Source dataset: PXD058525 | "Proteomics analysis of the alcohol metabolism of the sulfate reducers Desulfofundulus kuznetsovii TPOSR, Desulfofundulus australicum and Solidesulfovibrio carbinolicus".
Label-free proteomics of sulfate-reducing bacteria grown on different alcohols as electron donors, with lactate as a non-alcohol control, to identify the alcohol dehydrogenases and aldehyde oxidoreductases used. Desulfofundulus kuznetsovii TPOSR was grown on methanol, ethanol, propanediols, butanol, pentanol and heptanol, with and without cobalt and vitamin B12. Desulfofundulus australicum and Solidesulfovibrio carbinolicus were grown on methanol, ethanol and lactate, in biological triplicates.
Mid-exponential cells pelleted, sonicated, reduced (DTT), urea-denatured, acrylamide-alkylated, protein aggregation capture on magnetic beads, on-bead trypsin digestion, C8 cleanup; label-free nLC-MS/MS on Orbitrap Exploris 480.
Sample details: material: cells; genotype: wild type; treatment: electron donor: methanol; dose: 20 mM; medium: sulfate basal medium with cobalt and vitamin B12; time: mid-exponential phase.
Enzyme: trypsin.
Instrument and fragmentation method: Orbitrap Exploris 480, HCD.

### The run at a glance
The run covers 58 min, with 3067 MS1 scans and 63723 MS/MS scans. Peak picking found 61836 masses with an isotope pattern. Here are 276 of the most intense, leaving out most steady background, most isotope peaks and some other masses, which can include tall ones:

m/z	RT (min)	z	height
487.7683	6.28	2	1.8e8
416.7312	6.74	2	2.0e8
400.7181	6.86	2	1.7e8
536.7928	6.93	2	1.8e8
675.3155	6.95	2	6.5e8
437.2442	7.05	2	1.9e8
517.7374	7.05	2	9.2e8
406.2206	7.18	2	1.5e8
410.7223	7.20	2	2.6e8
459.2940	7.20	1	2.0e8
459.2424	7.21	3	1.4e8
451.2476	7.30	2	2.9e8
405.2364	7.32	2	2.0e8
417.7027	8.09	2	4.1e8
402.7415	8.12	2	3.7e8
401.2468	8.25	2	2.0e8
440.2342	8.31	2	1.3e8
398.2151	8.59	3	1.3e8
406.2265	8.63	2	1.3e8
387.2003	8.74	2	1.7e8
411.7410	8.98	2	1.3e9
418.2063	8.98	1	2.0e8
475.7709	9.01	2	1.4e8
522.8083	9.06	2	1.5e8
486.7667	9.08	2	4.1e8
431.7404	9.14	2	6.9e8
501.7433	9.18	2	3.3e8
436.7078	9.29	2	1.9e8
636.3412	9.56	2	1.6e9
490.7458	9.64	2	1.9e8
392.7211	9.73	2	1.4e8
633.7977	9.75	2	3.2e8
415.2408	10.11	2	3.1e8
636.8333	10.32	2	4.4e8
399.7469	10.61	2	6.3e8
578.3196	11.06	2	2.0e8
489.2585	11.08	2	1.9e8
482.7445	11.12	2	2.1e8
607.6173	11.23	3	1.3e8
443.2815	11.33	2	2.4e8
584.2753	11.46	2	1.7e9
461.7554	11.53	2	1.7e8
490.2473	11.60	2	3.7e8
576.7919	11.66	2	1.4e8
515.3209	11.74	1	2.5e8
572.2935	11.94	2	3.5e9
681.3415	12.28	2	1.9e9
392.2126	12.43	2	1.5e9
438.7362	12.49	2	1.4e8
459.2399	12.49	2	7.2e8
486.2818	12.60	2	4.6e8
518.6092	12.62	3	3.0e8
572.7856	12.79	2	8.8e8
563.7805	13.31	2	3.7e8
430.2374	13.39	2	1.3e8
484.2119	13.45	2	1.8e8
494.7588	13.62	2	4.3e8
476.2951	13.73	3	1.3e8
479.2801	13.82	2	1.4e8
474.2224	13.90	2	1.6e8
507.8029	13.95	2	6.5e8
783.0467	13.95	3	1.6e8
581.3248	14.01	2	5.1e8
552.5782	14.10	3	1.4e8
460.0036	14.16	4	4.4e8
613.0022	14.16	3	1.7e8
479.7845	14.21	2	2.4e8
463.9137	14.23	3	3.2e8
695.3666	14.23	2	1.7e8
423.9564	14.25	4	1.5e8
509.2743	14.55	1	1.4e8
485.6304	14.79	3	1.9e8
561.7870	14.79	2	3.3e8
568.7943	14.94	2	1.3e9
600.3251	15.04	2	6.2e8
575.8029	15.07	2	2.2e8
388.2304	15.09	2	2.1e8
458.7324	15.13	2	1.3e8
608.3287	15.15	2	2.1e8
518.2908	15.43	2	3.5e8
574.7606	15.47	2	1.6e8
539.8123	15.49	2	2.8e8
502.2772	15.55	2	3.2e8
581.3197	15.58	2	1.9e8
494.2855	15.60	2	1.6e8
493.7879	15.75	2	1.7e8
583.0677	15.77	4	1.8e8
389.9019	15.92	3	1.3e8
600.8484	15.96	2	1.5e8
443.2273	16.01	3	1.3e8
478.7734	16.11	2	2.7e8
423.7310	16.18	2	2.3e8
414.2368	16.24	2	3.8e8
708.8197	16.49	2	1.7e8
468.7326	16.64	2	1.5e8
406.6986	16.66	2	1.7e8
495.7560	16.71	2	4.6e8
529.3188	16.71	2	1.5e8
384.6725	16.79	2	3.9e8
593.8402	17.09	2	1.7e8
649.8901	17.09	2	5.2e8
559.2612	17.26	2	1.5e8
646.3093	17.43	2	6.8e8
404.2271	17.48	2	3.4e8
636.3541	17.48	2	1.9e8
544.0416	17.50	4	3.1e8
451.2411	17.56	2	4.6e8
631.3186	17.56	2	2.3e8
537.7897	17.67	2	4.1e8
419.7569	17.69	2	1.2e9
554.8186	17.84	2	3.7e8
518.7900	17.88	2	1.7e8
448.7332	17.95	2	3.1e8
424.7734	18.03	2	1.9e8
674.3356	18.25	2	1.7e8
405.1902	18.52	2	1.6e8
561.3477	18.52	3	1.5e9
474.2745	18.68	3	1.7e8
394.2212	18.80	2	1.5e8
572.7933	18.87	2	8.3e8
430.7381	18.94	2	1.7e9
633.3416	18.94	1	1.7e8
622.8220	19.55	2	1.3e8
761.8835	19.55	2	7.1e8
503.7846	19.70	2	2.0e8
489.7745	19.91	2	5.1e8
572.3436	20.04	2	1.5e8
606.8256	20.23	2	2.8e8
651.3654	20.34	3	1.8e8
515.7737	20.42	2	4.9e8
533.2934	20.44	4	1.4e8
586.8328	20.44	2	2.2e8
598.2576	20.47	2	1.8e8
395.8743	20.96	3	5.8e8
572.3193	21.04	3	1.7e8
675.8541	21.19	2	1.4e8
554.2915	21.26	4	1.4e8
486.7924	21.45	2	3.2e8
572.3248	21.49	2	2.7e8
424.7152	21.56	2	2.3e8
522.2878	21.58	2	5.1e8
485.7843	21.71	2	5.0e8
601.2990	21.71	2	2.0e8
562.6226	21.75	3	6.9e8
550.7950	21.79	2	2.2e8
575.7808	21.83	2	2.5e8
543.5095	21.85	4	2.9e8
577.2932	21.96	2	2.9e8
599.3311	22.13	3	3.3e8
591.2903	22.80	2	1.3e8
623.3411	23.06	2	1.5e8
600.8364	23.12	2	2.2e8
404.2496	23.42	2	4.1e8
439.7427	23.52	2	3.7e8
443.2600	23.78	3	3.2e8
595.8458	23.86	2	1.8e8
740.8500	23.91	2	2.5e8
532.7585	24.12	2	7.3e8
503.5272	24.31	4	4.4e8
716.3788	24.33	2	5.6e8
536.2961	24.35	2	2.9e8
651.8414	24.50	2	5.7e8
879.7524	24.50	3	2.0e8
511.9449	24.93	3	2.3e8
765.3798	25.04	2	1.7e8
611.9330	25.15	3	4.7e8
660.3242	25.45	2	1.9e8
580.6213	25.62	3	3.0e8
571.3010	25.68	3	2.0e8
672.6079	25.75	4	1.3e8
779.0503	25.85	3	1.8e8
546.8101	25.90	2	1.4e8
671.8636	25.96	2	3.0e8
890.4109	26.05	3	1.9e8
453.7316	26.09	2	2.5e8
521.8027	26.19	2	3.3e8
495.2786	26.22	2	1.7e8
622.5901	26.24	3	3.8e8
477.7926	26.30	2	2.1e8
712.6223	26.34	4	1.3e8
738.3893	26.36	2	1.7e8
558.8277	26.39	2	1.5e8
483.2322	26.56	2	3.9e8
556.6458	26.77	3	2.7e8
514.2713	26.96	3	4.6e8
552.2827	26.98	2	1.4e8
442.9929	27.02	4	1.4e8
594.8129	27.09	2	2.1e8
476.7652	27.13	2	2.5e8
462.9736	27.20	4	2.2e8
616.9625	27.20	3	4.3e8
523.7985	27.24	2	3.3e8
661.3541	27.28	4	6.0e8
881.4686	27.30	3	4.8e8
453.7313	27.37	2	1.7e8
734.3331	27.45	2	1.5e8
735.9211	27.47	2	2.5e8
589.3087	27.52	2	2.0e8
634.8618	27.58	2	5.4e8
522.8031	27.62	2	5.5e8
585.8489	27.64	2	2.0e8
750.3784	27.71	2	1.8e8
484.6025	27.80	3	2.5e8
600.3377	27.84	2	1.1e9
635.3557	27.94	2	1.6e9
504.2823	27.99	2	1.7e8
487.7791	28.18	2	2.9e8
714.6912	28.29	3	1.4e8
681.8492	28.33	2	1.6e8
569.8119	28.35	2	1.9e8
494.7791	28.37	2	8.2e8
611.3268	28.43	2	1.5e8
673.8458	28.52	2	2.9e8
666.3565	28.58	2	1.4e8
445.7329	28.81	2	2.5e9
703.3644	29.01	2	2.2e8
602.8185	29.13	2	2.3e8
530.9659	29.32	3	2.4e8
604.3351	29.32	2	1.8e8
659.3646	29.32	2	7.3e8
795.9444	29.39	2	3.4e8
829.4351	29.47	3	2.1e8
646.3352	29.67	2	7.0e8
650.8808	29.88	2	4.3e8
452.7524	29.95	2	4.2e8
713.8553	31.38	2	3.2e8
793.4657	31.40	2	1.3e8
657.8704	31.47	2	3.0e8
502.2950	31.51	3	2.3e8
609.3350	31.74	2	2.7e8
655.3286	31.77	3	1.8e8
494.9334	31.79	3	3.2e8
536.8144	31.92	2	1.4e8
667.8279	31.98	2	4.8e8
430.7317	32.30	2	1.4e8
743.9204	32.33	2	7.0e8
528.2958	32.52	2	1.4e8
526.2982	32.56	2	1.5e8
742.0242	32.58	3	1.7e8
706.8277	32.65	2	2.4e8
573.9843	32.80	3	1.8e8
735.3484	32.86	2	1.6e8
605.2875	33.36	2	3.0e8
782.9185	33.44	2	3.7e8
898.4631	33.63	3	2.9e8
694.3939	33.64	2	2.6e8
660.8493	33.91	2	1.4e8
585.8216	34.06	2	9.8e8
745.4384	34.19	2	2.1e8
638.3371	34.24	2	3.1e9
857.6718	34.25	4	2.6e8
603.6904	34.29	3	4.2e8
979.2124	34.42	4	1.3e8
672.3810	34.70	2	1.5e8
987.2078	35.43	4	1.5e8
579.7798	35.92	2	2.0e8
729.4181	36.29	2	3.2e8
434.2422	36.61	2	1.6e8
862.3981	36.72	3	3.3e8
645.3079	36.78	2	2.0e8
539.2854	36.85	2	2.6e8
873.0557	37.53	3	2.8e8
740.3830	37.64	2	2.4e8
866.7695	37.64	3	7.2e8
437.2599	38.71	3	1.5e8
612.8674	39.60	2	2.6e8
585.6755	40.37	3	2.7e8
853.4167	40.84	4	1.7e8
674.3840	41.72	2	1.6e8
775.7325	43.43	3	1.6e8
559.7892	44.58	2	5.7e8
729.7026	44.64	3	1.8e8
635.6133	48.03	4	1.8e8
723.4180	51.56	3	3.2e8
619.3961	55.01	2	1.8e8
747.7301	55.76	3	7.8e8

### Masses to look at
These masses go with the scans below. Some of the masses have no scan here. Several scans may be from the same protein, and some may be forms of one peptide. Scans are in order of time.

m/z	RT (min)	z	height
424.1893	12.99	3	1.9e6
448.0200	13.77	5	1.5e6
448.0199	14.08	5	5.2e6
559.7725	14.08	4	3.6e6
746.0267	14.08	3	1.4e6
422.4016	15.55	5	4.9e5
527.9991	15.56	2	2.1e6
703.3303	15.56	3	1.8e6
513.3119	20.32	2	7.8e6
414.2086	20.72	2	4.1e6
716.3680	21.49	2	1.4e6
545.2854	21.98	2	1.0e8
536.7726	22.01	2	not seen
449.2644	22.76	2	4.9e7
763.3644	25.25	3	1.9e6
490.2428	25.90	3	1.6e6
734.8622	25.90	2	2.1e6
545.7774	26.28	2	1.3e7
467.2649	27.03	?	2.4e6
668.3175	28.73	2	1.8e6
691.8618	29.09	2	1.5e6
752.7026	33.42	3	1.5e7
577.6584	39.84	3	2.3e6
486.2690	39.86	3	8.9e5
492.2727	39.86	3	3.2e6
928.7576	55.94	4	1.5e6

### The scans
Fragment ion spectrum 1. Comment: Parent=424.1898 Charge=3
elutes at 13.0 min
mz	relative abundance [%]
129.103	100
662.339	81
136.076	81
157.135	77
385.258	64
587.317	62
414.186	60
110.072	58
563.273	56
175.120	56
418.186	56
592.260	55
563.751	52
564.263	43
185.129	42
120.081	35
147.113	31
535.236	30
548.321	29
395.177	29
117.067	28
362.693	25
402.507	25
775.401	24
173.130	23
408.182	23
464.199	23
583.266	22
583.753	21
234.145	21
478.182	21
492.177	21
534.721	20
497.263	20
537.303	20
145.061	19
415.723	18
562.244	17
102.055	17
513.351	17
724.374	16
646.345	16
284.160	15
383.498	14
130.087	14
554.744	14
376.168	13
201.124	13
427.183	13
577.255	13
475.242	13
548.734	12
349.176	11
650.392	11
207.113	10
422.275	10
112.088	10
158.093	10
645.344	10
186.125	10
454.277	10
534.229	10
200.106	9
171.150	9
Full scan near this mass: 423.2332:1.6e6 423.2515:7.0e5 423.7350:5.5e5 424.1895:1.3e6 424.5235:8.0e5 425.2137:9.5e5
Peptide call: no reliable match

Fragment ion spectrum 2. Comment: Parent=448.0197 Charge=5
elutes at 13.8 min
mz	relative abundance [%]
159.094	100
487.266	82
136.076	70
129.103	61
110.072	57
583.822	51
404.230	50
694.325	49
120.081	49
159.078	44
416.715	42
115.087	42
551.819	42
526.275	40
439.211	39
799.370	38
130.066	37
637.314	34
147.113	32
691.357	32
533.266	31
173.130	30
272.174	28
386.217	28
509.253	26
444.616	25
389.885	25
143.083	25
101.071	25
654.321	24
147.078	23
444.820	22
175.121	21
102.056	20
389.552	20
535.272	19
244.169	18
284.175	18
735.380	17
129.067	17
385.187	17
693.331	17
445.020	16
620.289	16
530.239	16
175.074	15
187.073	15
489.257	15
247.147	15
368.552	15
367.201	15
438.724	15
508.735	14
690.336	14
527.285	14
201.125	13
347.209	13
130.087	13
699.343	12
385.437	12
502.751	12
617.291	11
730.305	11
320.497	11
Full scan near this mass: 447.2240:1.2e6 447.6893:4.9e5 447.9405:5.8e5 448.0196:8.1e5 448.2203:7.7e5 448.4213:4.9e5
Peptide call: KYPHFHGHYGTAWQNQHK, fairly high
Annotation:
- W immonium, 159.094
- Y immonium, 136.076
- y(1)-H2O, 129.103
- H immonium, 110.072
- F immonium, 120.081
- b(4), 526.275
- y(5)-NH3, 637.314
- y(1), 147.113
- b(4)-NH3, 509.253
- p-NH3^5, 444.616
- Q immonium, 101.071
- y(5), 654.321
- p-NH3^5 iso1, 444.820
- y(9)++, 535.272
- y(2), 284.175
- p-NH3^5 iso2, 445.020
- b(12)-NH3++, 690.336
- y(1)-NH3, 130.087
- b(8)++, 502.751

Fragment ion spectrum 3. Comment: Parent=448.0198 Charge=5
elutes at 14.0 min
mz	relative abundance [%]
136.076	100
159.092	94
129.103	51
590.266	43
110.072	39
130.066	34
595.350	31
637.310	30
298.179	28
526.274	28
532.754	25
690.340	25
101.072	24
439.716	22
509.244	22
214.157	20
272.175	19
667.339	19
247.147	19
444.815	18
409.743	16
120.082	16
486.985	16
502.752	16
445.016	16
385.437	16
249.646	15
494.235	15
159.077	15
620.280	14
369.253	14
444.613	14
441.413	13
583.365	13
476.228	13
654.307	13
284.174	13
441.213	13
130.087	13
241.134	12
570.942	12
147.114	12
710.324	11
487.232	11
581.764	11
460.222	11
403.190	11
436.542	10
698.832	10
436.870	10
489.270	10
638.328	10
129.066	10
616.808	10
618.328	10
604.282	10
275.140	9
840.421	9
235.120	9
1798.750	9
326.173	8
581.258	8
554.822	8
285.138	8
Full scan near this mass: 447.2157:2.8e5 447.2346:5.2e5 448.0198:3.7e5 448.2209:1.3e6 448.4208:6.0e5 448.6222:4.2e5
Same precursor as scan 2 and at about the same time. Recurring here: scan 2's b(4), b(8)++, y(1) and y(2).
Peptide call: KYPHFHGHYGTAWQNQHK, fairly high
Annotation:
- Y immonium, 136.076
- W immonium, 159.092
- y(1)-H2O, 129.103
- H immonium, 110.072
- y(5)-NH3, 637.310
- b(4), 526.274
- Q immonium, 101.072
- b(4)-NH3, 509.244
- p-NH3^5 iso1, 444.815
- F immonium, 120.082
- b(8)++, 502.752
- p-NH3^5 iso2, 445.016
- b(8)-NH3++, 494.235
- int GT, 159.077
- p-NH3^5, 444.613
- y(12)+++, 476.228
- b(11)-H2O++, 654.307
- y(2), 284.174
- y(1)-NH3, 130.087
- b(14)+++, 570.942
- y(1), 147.114
- int TAWQ, 487.232
- b(12)++, 698.832
- y(10)++, 616.808
- b(10)-NH3++, 604.282
- b(2)-NH3, 275.140
- y(6), 840.421
- int PH, 235.120
- int HF, 285.138

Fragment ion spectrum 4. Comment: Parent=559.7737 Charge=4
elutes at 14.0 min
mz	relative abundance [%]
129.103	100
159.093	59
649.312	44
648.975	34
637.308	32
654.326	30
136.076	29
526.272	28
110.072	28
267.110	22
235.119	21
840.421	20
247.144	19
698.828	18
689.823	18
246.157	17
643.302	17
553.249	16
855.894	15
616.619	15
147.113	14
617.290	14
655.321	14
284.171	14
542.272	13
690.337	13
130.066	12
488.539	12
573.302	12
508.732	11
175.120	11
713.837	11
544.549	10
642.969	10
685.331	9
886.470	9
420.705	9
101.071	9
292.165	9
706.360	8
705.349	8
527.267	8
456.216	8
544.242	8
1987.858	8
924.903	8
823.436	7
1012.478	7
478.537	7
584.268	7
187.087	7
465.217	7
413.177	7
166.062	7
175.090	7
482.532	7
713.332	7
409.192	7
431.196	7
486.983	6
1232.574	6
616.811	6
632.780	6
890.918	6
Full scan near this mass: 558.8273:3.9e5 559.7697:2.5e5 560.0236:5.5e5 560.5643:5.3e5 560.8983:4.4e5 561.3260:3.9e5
The same neutral mass as scan 3, in a different charge state and at about the same time. The peaks in common include scan 3's b(4), b(12)++, y(1), y(2) and y(6).
Peptide call: KYPHFHGHYGTAWQNQHK, high
Annotation:
- y(1)-H2O, 129.103
- W immonium, 159.093
- y(16)+++ iso1, 649.312
- y(16)+++, 648.975
- y(5)-NH3, 637.308
- y(5), 654.326
- Y immonium, 136.076
- b(4), 526.272
- H immonium, 110.072
- int PH, 235.119
- y(6), 840.421
- b(12)++, 698.828
- b(12)-H2O++, 689.823
- b(14)++, 855.894
- y(15)+++, 616.619
- y(1), 147.113
- y(2), 284.171
- y(12)++, 713.837
- y(11)++, 685.331
- y(6)++, 420.705
- Q immonium, 101.071
- b(2), 292.165
- y(8), 1012.478
- b(9)++, 584.268
- y(16)++++, 486.983
- y(10), 1232.574

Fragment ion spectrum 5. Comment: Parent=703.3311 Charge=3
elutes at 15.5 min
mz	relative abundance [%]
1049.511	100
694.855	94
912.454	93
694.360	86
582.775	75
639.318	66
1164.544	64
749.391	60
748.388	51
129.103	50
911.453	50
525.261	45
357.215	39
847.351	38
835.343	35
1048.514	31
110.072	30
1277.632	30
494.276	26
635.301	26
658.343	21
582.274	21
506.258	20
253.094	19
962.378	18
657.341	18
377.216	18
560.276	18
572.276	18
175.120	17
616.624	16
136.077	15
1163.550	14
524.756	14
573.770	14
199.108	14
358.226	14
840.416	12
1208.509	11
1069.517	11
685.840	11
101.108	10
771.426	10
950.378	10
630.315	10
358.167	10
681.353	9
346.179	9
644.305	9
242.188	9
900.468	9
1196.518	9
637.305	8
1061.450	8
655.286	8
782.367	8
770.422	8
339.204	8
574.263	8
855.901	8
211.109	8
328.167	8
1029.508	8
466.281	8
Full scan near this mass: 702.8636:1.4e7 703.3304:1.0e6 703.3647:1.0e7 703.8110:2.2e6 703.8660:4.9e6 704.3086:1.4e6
Peptide call: YPHFHGHYGTAWQNQHK, fairly high
Annotation:
- y(1)-H2O, 129.103
- y(7), 911.453
- H immonium, 110.072
- y(15)+++, 616.624
- Y immonium, 136.077
- y(6), 840.416
- y(9), 1069.517
- K immonium, 101.108
- y(5)-NH3, 637.305
- y(13)++, 782.367
- y(14)++, 855.901

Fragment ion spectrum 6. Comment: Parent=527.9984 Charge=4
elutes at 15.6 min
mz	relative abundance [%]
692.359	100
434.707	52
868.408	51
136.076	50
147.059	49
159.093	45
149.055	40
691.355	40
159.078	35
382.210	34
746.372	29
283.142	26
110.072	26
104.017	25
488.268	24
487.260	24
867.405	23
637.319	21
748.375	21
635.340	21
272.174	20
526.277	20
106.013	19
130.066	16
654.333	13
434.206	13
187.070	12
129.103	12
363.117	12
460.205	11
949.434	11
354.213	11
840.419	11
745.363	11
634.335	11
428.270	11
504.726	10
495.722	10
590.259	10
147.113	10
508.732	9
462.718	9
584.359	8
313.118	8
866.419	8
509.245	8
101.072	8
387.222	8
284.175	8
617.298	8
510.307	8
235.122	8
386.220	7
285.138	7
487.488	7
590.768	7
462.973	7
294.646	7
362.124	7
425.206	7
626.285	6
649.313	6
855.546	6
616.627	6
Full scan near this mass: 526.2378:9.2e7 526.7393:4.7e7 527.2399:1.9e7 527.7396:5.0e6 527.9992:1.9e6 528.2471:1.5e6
Peptide call: YPHFHGHYGTAWQNQHK selected as M+1, fairly high
Annotation:
- Y immonium, 136.076
- W immonium, 159.093
- H immonium, 110.072
- y(5)-NH3, 637.319
- y(4), 526.277
- y(5), 654.333
- y(1)-H2O, 129.103
- y(6), 840.419
- b(10)-H2O++, 590.259
- y(1), 147.113
- y(15)++++, 462.718
- y(4)-NH3, 509.245
- Q immonium, 101.072
- y(2), 284.175
- y(15)+++, 616.627

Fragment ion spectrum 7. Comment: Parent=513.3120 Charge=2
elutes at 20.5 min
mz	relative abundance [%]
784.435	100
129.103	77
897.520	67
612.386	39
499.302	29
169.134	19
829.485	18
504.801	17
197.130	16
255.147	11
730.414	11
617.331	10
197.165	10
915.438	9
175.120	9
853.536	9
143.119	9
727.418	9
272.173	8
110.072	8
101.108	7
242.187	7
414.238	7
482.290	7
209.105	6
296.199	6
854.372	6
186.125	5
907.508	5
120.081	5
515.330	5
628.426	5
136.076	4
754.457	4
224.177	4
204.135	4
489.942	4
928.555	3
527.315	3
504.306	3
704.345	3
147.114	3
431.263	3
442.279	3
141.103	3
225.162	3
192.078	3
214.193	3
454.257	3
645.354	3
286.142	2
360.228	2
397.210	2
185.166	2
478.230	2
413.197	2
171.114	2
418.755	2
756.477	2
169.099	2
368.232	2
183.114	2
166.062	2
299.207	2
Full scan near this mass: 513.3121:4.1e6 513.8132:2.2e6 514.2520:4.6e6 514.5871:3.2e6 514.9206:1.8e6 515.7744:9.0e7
Peptide call: KLGDIGGIPR, high
Annotation:
- y(8), 784.435
- y(9), 897.520
- y(6), 612.386
- y(5), 499.302
- p-NH3++, 504.801
- y(2)-NH3, 255.147
- y(1), 175.120
- int LG-CO, 143.119
- y(7), 727.418
- y(2), 272.173
- a(1), 101.108
- b(2), 242.187
- b(4), 414.238
- b(8), 754.457
- b(2)-H2O, 224.177
- p-H2O++, 504.306
- y(4), 442.279
- b(2)-NH3, 225.162
- a(2), 214.193
- int LGD, 286.142
- b(4)-NH3, 397.210
- int LG, 171.114
- y(3)-NH3, 368.232
- b(3), 299.207

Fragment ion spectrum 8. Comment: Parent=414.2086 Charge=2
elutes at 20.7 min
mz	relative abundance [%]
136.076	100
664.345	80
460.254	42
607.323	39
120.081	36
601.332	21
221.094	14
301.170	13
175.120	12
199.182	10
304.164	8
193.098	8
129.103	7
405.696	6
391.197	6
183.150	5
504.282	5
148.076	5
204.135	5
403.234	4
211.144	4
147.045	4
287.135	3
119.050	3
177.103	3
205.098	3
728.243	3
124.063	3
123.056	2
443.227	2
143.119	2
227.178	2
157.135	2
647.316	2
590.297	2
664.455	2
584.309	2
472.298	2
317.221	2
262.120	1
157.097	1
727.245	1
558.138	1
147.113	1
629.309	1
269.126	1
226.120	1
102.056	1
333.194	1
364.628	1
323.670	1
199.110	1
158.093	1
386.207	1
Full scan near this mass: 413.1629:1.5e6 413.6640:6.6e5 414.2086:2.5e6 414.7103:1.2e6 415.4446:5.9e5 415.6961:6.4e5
Peptide call: YGFGVER, high
Annotation:
- Y immonium, 136.076
- y(6), 664.345
- y(4), 460.254
- y(5), 607.323
- F immonium, 120.081
- b(2), 221.094
- y(1), 175.120
- y(2), 304.164
- a(2), 193.098
- int GV-CO, 129.103
- p-NH3++, 405.696
- y(3), 403.234
- y(2)-NH3, 287.135
- int GF-CO, 177.103
- int GF, 205.098
- y(4)-NH3, 443.227
- y(6)-NH3, 647.316
- y(5)-NH3, 590.297
- int GFG, 262.120
- int GV, 157.097
- E immonium, 102.056
- y(6)-H2O++, 323.670
- y(1)-NH3, 158.093
- y(3)-NH3, 386.207

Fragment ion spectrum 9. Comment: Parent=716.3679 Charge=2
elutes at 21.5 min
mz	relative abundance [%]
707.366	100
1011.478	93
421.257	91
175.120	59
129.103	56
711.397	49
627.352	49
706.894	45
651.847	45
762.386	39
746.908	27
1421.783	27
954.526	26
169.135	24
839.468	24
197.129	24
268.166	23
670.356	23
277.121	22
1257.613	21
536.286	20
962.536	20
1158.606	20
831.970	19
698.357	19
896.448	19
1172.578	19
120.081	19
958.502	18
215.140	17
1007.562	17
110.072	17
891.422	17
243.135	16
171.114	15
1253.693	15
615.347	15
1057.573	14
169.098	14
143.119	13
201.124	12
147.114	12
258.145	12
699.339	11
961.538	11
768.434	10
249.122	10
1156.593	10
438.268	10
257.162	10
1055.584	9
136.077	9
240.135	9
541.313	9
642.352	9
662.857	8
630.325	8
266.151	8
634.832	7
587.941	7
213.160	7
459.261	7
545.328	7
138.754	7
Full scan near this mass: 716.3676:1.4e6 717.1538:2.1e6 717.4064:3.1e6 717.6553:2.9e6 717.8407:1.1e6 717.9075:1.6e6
Peptide call: ELAAREPEDFVR, high
Annotation:
- p-H2O++, 707.366
- b(9), 1011.478
- y(3), 421.257
- y(1), 175.120
- y(11)++, 651.847
- y(6), 762.386
- b(6), 670.356
- b(11), 1257.613
- y(4), 536.286
- b(8), 896.448
- y(10)-NH3, 1172.578
- F immonium, 120.081
- a(2), 215.140
- y(7), 891.422
- b(2), 243.135
- y(2)-NH3, 257.162
- b(5), 541.313
Another precursor seems to contribute: AETKPAVAAPAPVAVAPAPVVAEKPDATAR, charge 4, m/z 717.16; its peaks: y(6) 630.325, b(8) 768.434, b(9) 839.468, y(9) 958.502, b(11) 1007.562, y(10) 1057.573, y(12) 1253.693, y(14) 1421.783

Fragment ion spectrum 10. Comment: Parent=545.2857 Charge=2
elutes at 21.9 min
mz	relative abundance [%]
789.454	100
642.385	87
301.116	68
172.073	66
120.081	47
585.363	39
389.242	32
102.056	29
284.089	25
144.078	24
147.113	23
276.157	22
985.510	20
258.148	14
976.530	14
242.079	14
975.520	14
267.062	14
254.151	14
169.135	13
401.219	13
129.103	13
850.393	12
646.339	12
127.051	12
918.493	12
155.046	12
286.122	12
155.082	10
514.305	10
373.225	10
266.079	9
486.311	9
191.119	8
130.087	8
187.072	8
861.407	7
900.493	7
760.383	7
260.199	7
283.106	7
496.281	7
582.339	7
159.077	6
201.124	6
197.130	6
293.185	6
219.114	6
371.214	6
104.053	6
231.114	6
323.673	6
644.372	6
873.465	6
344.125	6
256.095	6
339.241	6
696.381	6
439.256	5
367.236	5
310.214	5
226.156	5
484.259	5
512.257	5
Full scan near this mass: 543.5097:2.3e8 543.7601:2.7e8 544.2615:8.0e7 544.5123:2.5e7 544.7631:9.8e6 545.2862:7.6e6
Peptide call: NGEFGPVIEK, high
Annotation:
- y(7), 789.454
- y(6), 642.385
- b(3), 301.116
- b(2), 172.073
- F immonium, 120.081
- y(5), 585.363
- y(3), 389.242
- E immonium, 102.056
- b(3)-NH3, 284.089
- a(2), 144.078
- y(1), 147.113
- y(2), 276.157
- y(2)-H2O, 258.148
- y(9) iso1, 976.530
- y(9), 975.520
- int GPV, 254.151
- int PV-CO, 169.135
- int FGPV, 401.219
- y(1)-H2O, 129.103
- y(8), 918.493
- b(2)-NH3, 155.046
- int GP, 155.082
- y(1)-NH3, 130.087
- int GE, 187.072
- y(8)-H2O, 900.493
- b(3)-H2O, 283.106
- int GE-CO, 159.077
- int PV, 197.130
- y(5)++, 293.185
- int PVIE, 439.256
- int GPVI, 367.236
- int PVI, 310.214

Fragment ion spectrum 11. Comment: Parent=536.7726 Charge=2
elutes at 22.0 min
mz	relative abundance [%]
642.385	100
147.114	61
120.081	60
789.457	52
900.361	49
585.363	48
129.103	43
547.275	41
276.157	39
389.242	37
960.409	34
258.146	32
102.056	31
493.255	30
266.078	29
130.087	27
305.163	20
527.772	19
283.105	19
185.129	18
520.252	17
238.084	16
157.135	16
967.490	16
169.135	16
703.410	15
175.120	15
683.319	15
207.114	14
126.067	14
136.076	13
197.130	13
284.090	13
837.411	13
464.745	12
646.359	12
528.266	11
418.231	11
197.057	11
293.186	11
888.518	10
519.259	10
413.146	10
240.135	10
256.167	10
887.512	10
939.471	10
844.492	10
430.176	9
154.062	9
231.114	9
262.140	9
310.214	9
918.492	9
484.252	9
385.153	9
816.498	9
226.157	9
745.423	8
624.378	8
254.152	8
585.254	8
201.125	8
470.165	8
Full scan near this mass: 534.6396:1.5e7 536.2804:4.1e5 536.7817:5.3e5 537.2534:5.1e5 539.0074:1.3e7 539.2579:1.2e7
Compared with scan 10, the neutral mass is about 17.03 Da lighter. Recurring here: that scan's y(1), y(2), y(3), y(5), y(5)++, y(6), y(7) and y(8). Shifted by that mass: that scan's b(3) to 284.090.
Peptide call: N[-17.0265]GEFGPVIEK, medium
Annotation:
- y(6), 642.385
- y(1), 147.114
- F immonium, 120.081
- y(7), 789.457
- y(5), 585.363
- y(1)-H2O, 129.103
- y(2), 276.157
- y(3), 389.242
- y(2)-H2O, 258.146
- E immonium, 102.056
- b(3)-H2O, 266.078
- y(1)-NH3, 130.087
- p-H2O++, 527.772
- int PV-CO, 169.135
- int PV, 197.130
- b(3), 284.090
- p-NH3++, 528.266
- y(5)++, 293.186
- b(4)-H2O, 413.146
- int PVI, 310.214
- y(8), 918.492
- y(6)-H2O, 624.378
- int GPV, 254.152
- b(5)-H2O, 470.165

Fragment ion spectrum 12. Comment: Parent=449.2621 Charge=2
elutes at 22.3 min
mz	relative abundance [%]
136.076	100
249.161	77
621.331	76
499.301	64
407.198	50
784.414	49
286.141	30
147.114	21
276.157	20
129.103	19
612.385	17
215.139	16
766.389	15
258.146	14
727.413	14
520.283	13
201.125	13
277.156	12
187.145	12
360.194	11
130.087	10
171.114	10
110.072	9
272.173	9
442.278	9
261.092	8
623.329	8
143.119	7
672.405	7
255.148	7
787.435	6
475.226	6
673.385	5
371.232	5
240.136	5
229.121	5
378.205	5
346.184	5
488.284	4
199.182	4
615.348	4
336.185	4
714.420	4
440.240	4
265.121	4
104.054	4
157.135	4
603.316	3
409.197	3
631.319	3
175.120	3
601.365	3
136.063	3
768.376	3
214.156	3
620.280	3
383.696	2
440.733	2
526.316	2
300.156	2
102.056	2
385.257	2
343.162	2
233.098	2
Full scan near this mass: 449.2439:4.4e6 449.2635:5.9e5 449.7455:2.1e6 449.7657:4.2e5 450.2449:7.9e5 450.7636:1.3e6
Against scan 7, this peptide measures about 128.10 Da lighter. The peaks in common include that scan's y(1), y(2), y(4), y(5), y(6) and y(7). Shifted by that mass: scan 7's b(4) to 286.141 (b(3) here).
Peptide call: LGDIGGIPR, high
Annotation:
- y(5), 499.301
- b(3), 286.141
- y(6), 612.385
- a(3), 258.146
- y(7), 727.413
- b(2), 171.114
- y(2), 272.173
- y(4), 442.278
- a(2), 143.119
- y(2)-NH3, 255.148
- y(1), 175.120
- y(3), 385.257
- int GDIG, 343.162
Another precursor seems to contribute: LYTIMEK, charge 2, m/z 449.24; its peaks: y(1) 147.114, y(2) 276.157, b(2) 277.156, b(3) 378.205, y(3) 407.198, y(4) 520.283, y(5) 621.331

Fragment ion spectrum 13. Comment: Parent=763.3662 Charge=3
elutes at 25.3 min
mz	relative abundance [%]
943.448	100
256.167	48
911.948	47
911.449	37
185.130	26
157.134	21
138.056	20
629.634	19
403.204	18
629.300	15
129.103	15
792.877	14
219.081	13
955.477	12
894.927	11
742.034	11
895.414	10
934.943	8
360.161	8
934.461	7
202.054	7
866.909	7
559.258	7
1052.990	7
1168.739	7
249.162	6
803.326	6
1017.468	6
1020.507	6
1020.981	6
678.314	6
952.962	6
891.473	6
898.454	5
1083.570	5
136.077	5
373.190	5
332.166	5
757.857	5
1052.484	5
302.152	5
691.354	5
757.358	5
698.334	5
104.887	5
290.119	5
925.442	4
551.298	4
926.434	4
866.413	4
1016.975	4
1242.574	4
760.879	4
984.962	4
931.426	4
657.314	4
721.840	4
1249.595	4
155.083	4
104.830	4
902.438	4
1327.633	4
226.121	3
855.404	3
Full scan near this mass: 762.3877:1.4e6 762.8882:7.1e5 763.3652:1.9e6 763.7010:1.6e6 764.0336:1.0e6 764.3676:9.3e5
Peptide call: ALAM[+15.9949]PGFAADEDKGTVM[+15.9949]TGFAR, high
Annotation:
- y(18)++, 943.448
- b(3), 256.167
- y(18)-CH4SO++ iso1, 911.948
- y(18)-CH4SO++, 911.449
- b(2), 185.130
- a(2), 157.134
- b(4), 403.204
- y(15)++, 792.877
- int AM[+15.9949], 219.081
- y(9), 955.477
- y(17)++, 894.927
- p-CH4SO+++, 742.034
- y(18)-NH3++, 934.943
- y(16)++ iso1, 866.909
- int PGFAAD, 559.258
- y(20)++ iso1, 1052.990
- y(19)++ iso1, 1017.468
- y(19)+++, 678.314
- y(9)-CH4SO, 891.473
- y(8), 898.454
- y(10), 1083.570
- int PGFA, 373.190
- int LAM[+15.9949], 332.166
- y(14)++ iso1, 757.857
- y(20)++, 1052.484
- int PGF, 302.152
- y(14)++, 757.358
- y(6), 698.334
- y(5), 551.298
- y(16)++, 866.413
- y(19)++, 1016.975
- y(15)-CH4SO++, 760.879
- y(19)-CH4SO++, 984.962
- y(13)++, 721.840
- int PG, 155.083
- y(12), 1327.633

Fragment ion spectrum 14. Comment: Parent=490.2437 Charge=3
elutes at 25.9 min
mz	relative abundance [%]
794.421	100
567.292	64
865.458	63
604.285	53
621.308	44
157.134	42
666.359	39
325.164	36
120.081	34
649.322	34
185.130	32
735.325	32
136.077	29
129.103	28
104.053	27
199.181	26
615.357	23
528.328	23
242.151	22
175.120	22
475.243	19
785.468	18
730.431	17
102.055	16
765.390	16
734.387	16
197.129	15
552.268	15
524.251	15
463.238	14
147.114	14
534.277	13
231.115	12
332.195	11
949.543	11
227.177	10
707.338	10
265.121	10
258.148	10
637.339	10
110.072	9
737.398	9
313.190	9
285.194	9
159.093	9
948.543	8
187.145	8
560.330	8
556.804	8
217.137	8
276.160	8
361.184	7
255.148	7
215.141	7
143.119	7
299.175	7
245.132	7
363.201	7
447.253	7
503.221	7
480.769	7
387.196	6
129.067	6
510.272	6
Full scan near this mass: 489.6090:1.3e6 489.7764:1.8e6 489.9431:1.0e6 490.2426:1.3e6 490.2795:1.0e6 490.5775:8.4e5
Peptide call: RGNFEMLSAMGQK, high
Annotation:
- b(5), 604.285
- y(6), 621.308
- F immonium, 120.081
- b(6), 735.325
- y(1)-H2O, 129.103
- M immonium, 104.053
- b(4), 475.243
- E immonium, 102.055
- y(7), 734.387
- y(4), 463.238
- y(1), 147.114
- y(5), 534.277
- y(3), 332.195
- a(6), 707.338
- y(2)-NH3, 258.148
Another precursor seems to contribute: IAGAVGFSTR, charge 2, m/z 489.78; its peaks: y(1) 175.120, b(2) 185.130, b(3) 242.151, b(4) 313.190, y(3) 363.201, y(4) 510.272, y(5) 567.292, y(6) 666.359, y(7) 737.398, y(8) 794.421, y(9) 865.458

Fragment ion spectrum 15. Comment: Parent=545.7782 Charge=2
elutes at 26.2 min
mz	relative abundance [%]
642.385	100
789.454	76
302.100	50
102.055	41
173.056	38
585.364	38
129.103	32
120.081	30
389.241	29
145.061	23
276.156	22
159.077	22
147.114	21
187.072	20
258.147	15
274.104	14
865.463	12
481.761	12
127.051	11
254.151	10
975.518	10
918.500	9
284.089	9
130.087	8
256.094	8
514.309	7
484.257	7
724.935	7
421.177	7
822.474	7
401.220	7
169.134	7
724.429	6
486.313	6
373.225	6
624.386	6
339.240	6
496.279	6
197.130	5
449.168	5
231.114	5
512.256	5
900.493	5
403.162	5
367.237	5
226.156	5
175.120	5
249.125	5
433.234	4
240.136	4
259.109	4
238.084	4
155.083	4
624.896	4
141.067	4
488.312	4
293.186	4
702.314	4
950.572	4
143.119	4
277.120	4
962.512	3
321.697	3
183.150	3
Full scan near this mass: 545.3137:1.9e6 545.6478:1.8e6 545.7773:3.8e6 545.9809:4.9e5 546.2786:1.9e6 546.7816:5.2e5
Compared with scan 10, the neutral mass is about 0.98 Da heavier. Shared peaks include scan 10's y(2), y(3), y(5), y(5)++, y(6), y(7), y(8) and y(9). Shifted by that mass: that scan's b(2) to 173.056, b(3) to 302.100.
Peptide call: N[+0.9840]GEFGPVIEK, high
Annotation:
- y(6), 642.385
- y(7), 789.454
- b(3), 302.100
- E immonium, 102.055
- b(2), 173.056
- y(5), 585.364
- y(1)-H2O, 129.103
- F immonium, 120.081
- y(3), 389.241
- a(2), 145.061
- y(2), 276.156
- int GE-CO, 159.077
- y(1), 147.114
- int GE, 187.072
- y(2)-H2O, 258.147
- a(3), 274.104
- int GPV, 254.151
- y(9), 975.518
- y(8), 918.500
- b(3)-H2O, 284.089
- y(1)-NH3, 130.087
- a(4), 421.177
- int FGPV, 401.220
- int PV-CO, 169.134
- int PV, 197.130
- b(4), 449.168
- y(8)-H2O, 900.493
- int GPVI, 367.237
- int EF-CO, 249.125
- int EF-H2O, 259.109
- int GP, 155.083
- y(4), 488.312
- y(5)++, 293.186
- b(7), 702.314
- int EF, 277.120
- y(6)++, 321.697

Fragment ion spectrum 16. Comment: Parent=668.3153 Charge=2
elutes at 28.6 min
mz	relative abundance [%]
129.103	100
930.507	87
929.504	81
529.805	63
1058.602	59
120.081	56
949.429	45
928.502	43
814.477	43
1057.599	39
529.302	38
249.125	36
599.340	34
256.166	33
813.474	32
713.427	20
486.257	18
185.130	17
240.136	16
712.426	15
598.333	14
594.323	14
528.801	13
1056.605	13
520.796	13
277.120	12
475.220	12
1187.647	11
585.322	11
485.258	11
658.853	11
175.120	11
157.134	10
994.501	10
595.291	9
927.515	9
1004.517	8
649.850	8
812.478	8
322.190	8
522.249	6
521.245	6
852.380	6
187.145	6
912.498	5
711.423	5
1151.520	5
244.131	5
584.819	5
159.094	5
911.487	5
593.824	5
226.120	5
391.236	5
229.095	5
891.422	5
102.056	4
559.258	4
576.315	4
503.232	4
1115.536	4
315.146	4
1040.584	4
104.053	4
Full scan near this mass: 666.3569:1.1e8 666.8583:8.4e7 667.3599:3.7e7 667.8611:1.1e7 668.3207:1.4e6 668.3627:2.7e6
Peptide call: ALAMPGFAADEDK, fairly high
Annotation:
- y(1)-H2O, 129.103
- F immonium, 120.081
- y(9), 949.429
- b(3), 256.166
- b(2), 185.130
- y(9)++, 475.220
- a(2), 157.134
- y(8), 852.380
- y(11), 1151.520
- y(2)-H2O, 244.131
- E immonium, 102.056
- M immonium, 104.053

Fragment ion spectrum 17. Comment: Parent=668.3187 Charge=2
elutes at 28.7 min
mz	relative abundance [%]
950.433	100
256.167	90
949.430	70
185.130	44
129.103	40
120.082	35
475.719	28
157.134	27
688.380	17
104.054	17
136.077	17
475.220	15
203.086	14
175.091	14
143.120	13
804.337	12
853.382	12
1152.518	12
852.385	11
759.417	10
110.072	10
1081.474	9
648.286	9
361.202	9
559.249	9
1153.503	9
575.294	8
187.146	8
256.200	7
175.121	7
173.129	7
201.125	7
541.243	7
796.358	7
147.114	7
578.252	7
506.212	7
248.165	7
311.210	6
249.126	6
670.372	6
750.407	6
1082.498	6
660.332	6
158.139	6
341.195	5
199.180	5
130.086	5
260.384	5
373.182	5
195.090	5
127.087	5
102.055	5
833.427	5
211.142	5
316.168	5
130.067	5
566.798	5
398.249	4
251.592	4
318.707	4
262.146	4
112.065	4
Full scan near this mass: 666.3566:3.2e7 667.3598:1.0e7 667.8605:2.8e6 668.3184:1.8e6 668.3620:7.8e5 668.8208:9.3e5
The same precursor as scan 16 and at about the same time. Recurring here: scan 16's b(2), b(3), y(8), y(9) and y(9)++.
Peptide call: ALAMPGFAADEDK, high
Annotation:
- b(3), 256.167
- y(9), 949.430
- b(2), 185.130
- y(1)-H2O, 129.103
- F immonium, 120.082
- a(2), 157.134
- M immonium, 104.054
- y(9)++, 475.220
- y(8), 852.385
- y(6), 648.286
- y(1), 147.114
- y(4), 506.212
- y(1)-NH3, 130.086
- E immonium, 102.055

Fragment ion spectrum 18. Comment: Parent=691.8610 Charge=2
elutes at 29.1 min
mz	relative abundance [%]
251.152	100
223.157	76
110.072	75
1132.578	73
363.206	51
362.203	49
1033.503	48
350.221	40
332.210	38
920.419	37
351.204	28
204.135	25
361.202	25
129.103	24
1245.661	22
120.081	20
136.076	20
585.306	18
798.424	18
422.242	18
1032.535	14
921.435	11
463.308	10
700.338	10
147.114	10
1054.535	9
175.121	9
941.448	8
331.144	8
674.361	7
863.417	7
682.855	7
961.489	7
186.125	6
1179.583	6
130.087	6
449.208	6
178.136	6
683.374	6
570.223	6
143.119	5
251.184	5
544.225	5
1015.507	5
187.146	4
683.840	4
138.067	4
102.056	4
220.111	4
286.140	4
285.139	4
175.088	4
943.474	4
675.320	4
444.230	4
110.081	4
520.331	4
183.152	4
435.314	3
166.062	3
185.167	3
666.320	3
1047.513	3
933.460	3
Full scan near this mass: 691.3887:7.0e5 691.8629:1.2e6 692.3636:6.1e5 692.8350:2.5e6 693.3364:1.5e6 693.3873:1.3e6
Peptide call: HLVIGYDYAFGK, high
Annotation:
- b(2), 251.152
- a(2), 223.157
- H immonium, 110.072
- y(10), 1132.578
- y(9), 1033.503
- b(3), 350.221
- b(3)-H2O, 332.210
- y(8), 920.419
- y(3), 351.204
- y(2), 204.135
- y(1)-H2O, 129.103
- y(11), 1245.661
- F immonium, 120.081
- Y immonium, 136.076
- y(5), 585.306
- b(7), 798.424
- y(4), 422.242
- b(9), 1032.535
- b(4), 463.308
- y(6), 700.338
- y(1), 147.114
- p-H2O++, 682.855
- b(8), 961.489
- y(2)-H2O, 186.125
- b(10), 1179.583
- y(1)-NH3, 130.087
- int IGYD, 449.208
- y(9)-H2O, 1015.507
- b(8)-H2O, 943.474
- b(5), 520.331
- a(4), 435.314

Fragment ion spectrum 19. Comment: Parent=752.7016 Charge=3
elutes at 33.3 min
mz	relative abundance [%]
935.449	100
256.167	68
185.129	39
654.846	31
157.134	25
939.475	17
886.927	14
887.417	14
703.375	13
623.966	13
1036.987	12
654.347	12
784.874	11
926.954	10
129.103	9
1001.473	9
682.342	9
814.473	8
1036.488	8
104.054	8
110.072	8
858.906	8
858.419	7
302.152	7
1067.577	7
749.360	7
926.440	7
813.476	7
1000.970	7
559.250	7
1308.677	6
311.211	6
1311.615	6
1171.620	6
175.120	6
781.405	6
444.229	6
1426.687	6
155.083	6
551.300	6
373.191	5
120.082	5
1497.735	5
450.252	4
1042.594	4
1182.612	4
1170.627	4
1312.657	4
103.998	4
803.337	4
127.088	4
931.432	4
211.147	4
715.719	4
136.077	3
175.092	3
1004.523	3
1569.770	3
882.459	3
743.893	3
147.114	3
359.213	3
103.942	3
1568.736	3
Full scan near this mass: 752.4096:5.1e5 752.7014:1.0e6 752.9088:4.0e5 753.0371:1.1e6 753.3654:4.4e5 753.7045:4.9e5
Against scan 13, the neutral mass is about 31.99 Da lighter. The peaks in common include scan 13's b(2), b(3) and y(5). Moved by the same mass, divided by the ion's charge: that scan's y(19)++ to 1000.970, y(20)++ to 1036.488.
Peptide call: ALAMPGFAADEDKGTVMTGFAR, high
Annotation:
- y(18)++, 935.449
- b(3), 256.167
- b(2), 185.129
- a(2), 157.134
- y(9), 939.475
- y(17)++, 886.927
- y(20)++ iso1, 1036.987
- y(15)++, 784.874
- y(18)-NH3++, 926.954
- y(19)++ iso1, 1001.473
- y(6), 682.342
- y(20)++, 1036.488
- M immonium, 104.054
- y(16)++, 858.419
- int PGF, 302.152
- y(10), 1067.577
- y(14)++, 749.360
- y(18)-H2O++, 926.440
- y(19)++, 1000.970
- y(12), 1311.615
- y(1), 175.120
- y(7), 781.405
- int PGFAA, 444.229
- y(13), 1426.687
- int PG, 155.083
- y(5), 551.300
- int PGFA, 373.191
- F immonium, 120.082
- y(14), 1497.735
- y(4), 450.252
- y(11), 1182.612
- int PG-CO, 127.088
- y(8), 882.459
- y(15), 1568.736

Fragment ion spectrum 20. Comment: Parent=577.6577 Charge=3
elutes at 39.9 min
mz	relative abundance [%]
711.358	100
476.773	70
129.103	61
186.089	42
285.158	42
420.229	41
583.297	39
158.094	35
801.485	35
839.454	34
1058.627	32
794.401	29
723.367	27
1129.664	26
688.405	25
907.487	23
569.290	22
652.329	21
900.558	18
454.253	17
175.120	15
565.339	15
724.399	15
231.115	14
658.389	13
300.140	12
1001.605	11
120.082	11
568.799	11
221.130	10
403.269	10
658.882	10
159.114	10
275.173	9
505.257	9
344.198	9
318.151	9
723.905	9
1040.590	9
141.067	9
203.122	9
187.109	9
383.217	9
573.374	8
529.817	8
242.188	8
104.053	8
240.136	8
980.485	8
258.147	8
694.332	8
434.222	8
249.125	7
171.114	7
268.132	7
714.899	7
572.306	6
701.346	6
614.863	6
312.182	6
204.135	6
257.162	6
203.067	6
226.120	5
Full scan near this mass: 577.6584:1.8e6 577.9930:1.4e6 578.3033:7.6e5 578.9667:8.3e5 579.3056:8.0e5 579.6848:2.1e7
Peptide call: NAVMSVAGTVIDAVKAGK, high
Annotation:
- y(1)-H2O, 129.103
- b(2), 186.089
- b(3), 285.158
- a(2), 158.094
- y(8), 801.485
- y(11), 1058.627
- y(12), 1129.664
- y(7), 688.405
- y(9), 900.558
- y(12)++, 565.339
- y(14)++, 658.389
- int VMS-H2O, 300.140
- y(10), 1001.605
- y(4), 403.269
- y(3), 275.173
- int VMS, 318.151
- y(15)++, 723.905
- y(2)-NH3, 187.109
- y(6), 573.374
- y(11)++, 529.817
- M immonium, 104.053
- y(3)-NH3, 258.147
- b(3)-NH3, 268.132
- y(15)-H2O++, 714.899
- y(2), 204.135
- a(3), 257.162
Another precursor seems to contribute: FTLAAFAAMGR, charge 2, m/z 578.31; its peaks: y(1) 175.120, b(2) 249.125, y(4) 434.222, y(5) 505.257, y(6) 652.329, y(7) 723.367, y(8) 794.401, y(9) 907.487

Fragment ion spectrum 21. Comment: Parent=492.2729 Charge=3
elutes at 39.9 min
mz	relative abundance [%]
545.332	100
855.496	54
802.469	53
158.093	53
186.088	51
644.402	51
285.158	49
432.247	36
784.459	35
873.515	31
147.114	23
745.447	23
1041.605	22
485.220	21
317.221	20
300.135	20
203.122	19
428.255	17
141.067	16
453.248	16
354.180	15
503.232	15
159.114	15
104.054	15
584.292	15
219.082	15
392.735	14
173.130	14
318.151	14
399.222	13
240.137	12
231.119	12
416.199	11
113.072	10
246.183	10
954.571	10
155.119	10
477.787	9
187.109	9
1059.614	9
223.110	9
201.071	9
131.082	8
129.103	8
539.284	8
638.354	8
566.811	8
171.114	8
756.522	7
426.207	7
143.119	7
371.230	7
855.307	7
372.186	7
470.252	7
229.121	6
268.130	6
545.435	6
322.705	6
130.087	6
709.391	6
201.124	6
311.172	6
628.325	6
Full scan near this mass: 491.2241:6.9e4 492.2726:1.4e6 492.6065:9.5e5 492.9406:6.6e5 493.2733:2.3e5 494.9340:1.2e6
Relative to scan 20, the neutral mass is about 256.15 Da lighter. Recurring here: that scan's b(2) and b(3). Moved by the same mass: scan 20's y(4) to 147.114 (y(1) here), y(6) to 317.221 (y(3) here), y(7) to 432.247 (y(4) here), y(8) to 545.332 (y(5) here), y(9) to 644.402 (y(6) here).
Peptide call: NAVMSVAGTVIDAVK, high
Annotation:
- y(5), 545.332
- y(9)-H2O, 855.496
- y(8), 802.469
- a(2), 158.093
- b(2), 186.088
- y(6), 644.402
- b(3), 285.158
- y(4), 432.247
- y(8)-H2O, 784.459
- y(9), 873.515
- y(1), 147.114
- y(7), 745.447
- y(11)-H2O, 1041.605
- b(5)-H2O, 485.220
- y(3), 317.221
- int VM-CO, 203.122
- y(9)-H2O++, 428.255
- b(5), 503.232
- y(3)++, 159.114
- M immonium, 104.054
- b(6)-H2O, 584.292
- int MS, 219.082
- y(8)-H2O++, 392.735
- int TV-CO, 173.130
- int VMS, 318.151
- int VM, 231.119
- b(4), 416.199
- y(2), 246.183
- y(10)-H2O, 954.571
- y(10)-H2O++, 477.787
- int SV, 187.109
- y(11), 1059.614
- int MS-H2O, 201.071
- y(1)-H2O, 129.103
- int AV, 171.114
- int AV-CO, 143.119
- int GTVI, 371.230
- int ID, 229.121
- b(3)-NH3, 268.130
- y(6)++, 322.705
- y(1)-NH3, 130.087
- int TV, 201.124

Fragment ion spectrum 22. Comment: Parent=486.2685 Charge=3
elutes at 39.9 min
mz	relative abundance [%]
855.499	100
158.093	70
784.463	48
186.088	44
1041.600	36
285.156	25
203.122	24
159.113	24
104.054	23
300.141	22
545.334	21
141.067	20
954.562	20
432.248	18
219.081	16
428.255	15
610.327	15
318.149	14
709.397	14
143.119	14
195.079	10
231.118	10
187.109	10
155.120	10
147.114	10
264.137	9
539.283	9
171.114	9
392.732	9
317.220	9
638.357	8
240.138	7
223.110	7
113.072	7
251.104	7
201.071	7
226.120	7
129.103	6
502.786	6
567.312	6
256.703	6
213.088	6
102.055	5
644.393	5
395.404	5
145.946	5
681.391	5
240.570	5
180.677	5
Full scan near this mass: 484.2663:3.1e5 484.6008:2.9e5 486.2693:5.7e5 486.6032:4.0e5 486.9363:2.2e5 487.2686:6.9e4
Compared with scan 21, this peptide measures about 18.01 Da lighter. Recurring here: scan 21's b(2), b(3), y(1), y(3), y(3)++, y(4), y(5) and y(6). Moved by the same mass: that scan's y(8) to 784.463, y(9) to 855.499, y(11) to 1041.600.
Peptide call: NAVMSVAGT[-18.0106]VIDAVK, fairly high
Annotation:
- y(9), 855.499
- a(2), 158.093
- y(8), 784.463
- b(2), 186.088
- y(11), 1041.600
- b(3), 285.156
- int VM-CO, 203.122
- y(3)++, 159.113
- M immonium, 104.054
- int VMS-H2O, 300.141
- y(5), 545.334
- int GT[-18.0106], 141.067
- y(10), 954.562
- y(4), 432.248
- int MS, 219.081
- y(9)++, 428.255
- int VMS, 318.149
- int AV-CO, 143.119
- int VM, 231.118
- int SV, 187.109
- y(1), 147.114
- int AV, 171.114
- y(8)++, 392.732
- y(3), 317.220
- int GT[-18.0106]V, 240.138
- int GT[-18.0106]-CO, 113.072
- int MS-H2O, 201.071
- y(1)-H2O, 129.103
- y(6), 644.393

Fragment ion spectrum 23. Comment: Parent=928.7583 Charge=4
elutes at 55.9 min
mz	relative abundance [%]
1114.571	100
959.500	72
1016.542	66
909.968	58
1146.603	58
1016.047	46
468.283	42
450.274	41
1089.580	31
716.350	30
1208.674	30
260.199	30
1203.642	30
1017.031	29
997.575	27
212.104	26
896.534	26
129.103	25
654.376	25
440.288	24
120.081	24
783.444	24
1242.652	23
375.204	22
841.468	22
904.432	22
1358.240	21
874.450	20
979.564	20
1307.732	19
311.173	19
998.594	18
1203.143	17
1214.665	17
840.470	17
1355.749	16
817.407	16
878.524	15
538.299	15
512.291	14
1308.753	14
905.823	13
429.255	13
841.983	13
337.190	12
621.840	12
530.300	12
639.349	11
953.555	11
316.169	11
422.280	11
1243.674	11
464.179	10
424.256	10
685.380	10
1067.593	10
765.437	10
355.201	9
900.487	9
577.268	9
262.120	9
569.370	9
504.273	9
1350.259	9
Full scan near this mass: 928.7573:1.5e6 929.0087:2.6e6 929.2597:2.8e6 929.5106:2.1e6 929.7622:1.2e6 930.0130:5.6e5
Peptide call: LGPSLPAFLTPNVLNFLVANYDIKPISTPDEDLK, high
Annotation:
- y(10), 1114.571
- y(17)++, 959.500
- y(18)++ iso1, 1016.542
- y(16)++, 909.968
- y(20)++, 1146.603
- y(18)++, 1016.047
- b(5), 468.283
- b(5)-H2O, 450.274
- y(19)++, 1089.580
- y(6), 716.350
- b(12), 1208.674
- y(2), 260.199
- y(21)++ iso1, 1203.642
- b(10), 997.575
- int PN, 212.104
- b(9), 896.534
- y(1)-H2O, 129.103
- a(5), 440.288
- F immonium, 120.081
- b(8), 783.444
- y(11), 1242.652
- int LNF, 375.204
- y(8), 904.432
- y(24)++, 1358.240
- y(15)++, 874.450
- b(10)-H2O, 979.564
- b(13), 1307.732
- int PNV, 311.173
- y(21)++, 1203.143
- y(12), 1355.749
- y(7), 817.407
- b(9)-H2O, 878.524
- int PNVLN, 538.299
- y(24)+++, 905.823
- int LPAF, 429.255
- b(4)-H2O, 337.190
- y(11)++, 621.840
- int PAFLT, 530.300
- int PAF, 316.169
- y(22)-H2O++, 1243.674
- int ANYD, 464.179
- int PNVL, 424.256
- b(8)-H2O, 765.437
- b(4), 355.201
- y(33)++++, 900.487
- int NF, 262.120
- y(4), 504.273

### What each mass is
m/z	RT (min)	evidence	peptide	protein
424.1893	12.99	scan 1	not assigned	-
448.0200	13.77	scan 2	KYPHFHGHYGTAWQNQHK	hcp
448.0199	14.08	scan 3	KYPHFHGHYGTAWQNQHK	hcp
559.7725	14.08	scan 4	KYPHFHGHYGTAWQNQHK	hcp
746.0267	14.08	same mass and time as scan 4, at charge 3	KYPHFHGHYGTAWQNQHK	hcp
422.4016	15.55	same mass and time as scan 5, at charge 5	YPHFHGHYGTAWQNQHK	hcp
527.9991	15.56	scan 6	YPHFHGHYGTAWQNQHK selected as M+1	hcp
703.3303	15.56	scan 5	YPHFHGHYGTAWQNQHK	hcp
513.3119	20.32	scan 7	KLGDIGGIPR	hcp
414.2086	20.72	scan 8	YGFGVER	Riboflavin biosynthesis protein (A0A4P6I4J4)
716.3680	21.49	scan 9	ELAAREPEDFVR	Riboflavin biosynthesis protein (A0A4P6I4J4)
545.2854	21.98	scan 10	NGEFGPVIEK	hcp
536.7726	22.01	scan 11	N[-17.0265]GEFGPVIEK (uncertain)	hcp, if the peptide is right
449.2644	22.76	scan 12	LGDIGGIPR	hcp
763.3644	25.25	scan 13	ALAM[+15.9949]PGFAADEDKGTVM[+15.9949]TGFAR	hcp
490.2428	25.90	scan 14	RGNFEMLSAMGQK	Riboflavin biosynthesis protein (A0A4P6I4J4)
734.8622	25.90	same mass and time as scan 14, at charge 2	RGNFEMLSAMGQK	Riboflavin biosynthesis protein (A0A4P6I4J4)
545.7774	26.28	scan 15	N[+0.9840]GEFGPVIEK	hcp
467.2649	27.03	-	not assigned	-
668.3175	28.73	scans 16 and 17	ALAMPGFAADEDK	hcp
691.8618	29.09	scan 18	HLVIGYDYAFGK	Riboflavin biosynthesis protein (A0A4P6I4J4)
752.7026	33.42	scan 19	ALAMPGFAADEDKGTVMTGFAR	hcp
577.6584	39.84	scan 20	NAVMSVAGTVIDAVKAGK	hcp
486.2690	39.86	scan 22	NAVMSVAGT[-18.0106]VIDAVK	hcp
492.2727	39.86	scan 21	NAVMSVAGTVIDAVK	hcp
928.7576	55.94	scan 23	LGPSLPAFLTPNVLNFLVANYDIKPISTPDEDLK	hcp

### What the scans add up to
- Scans 2, 3, 4, 5, 6, 7, 10, 12, 13, 15, 16, 17, 19, 20, 21, 22 and 23: 10 peptides of Hydroxylamine reductase (hcp, A0A4P6I3Q1, Solidesulfovibrio carbinolicus). These scans cover residues 275-292, 335-384, 431-440 and 501-534 of its 538 residues. Scan 11 may belong here too.
- Scans 8, 9, 14 and 18: 4 peptides of Riboflavin biosynthesis protein (C3Y92_17335, A0A4P6I4J4, Solidesulfovibrio carbinolicus). These scans cover residues 97-108, 119-130 and 133-152 of its 312 residues.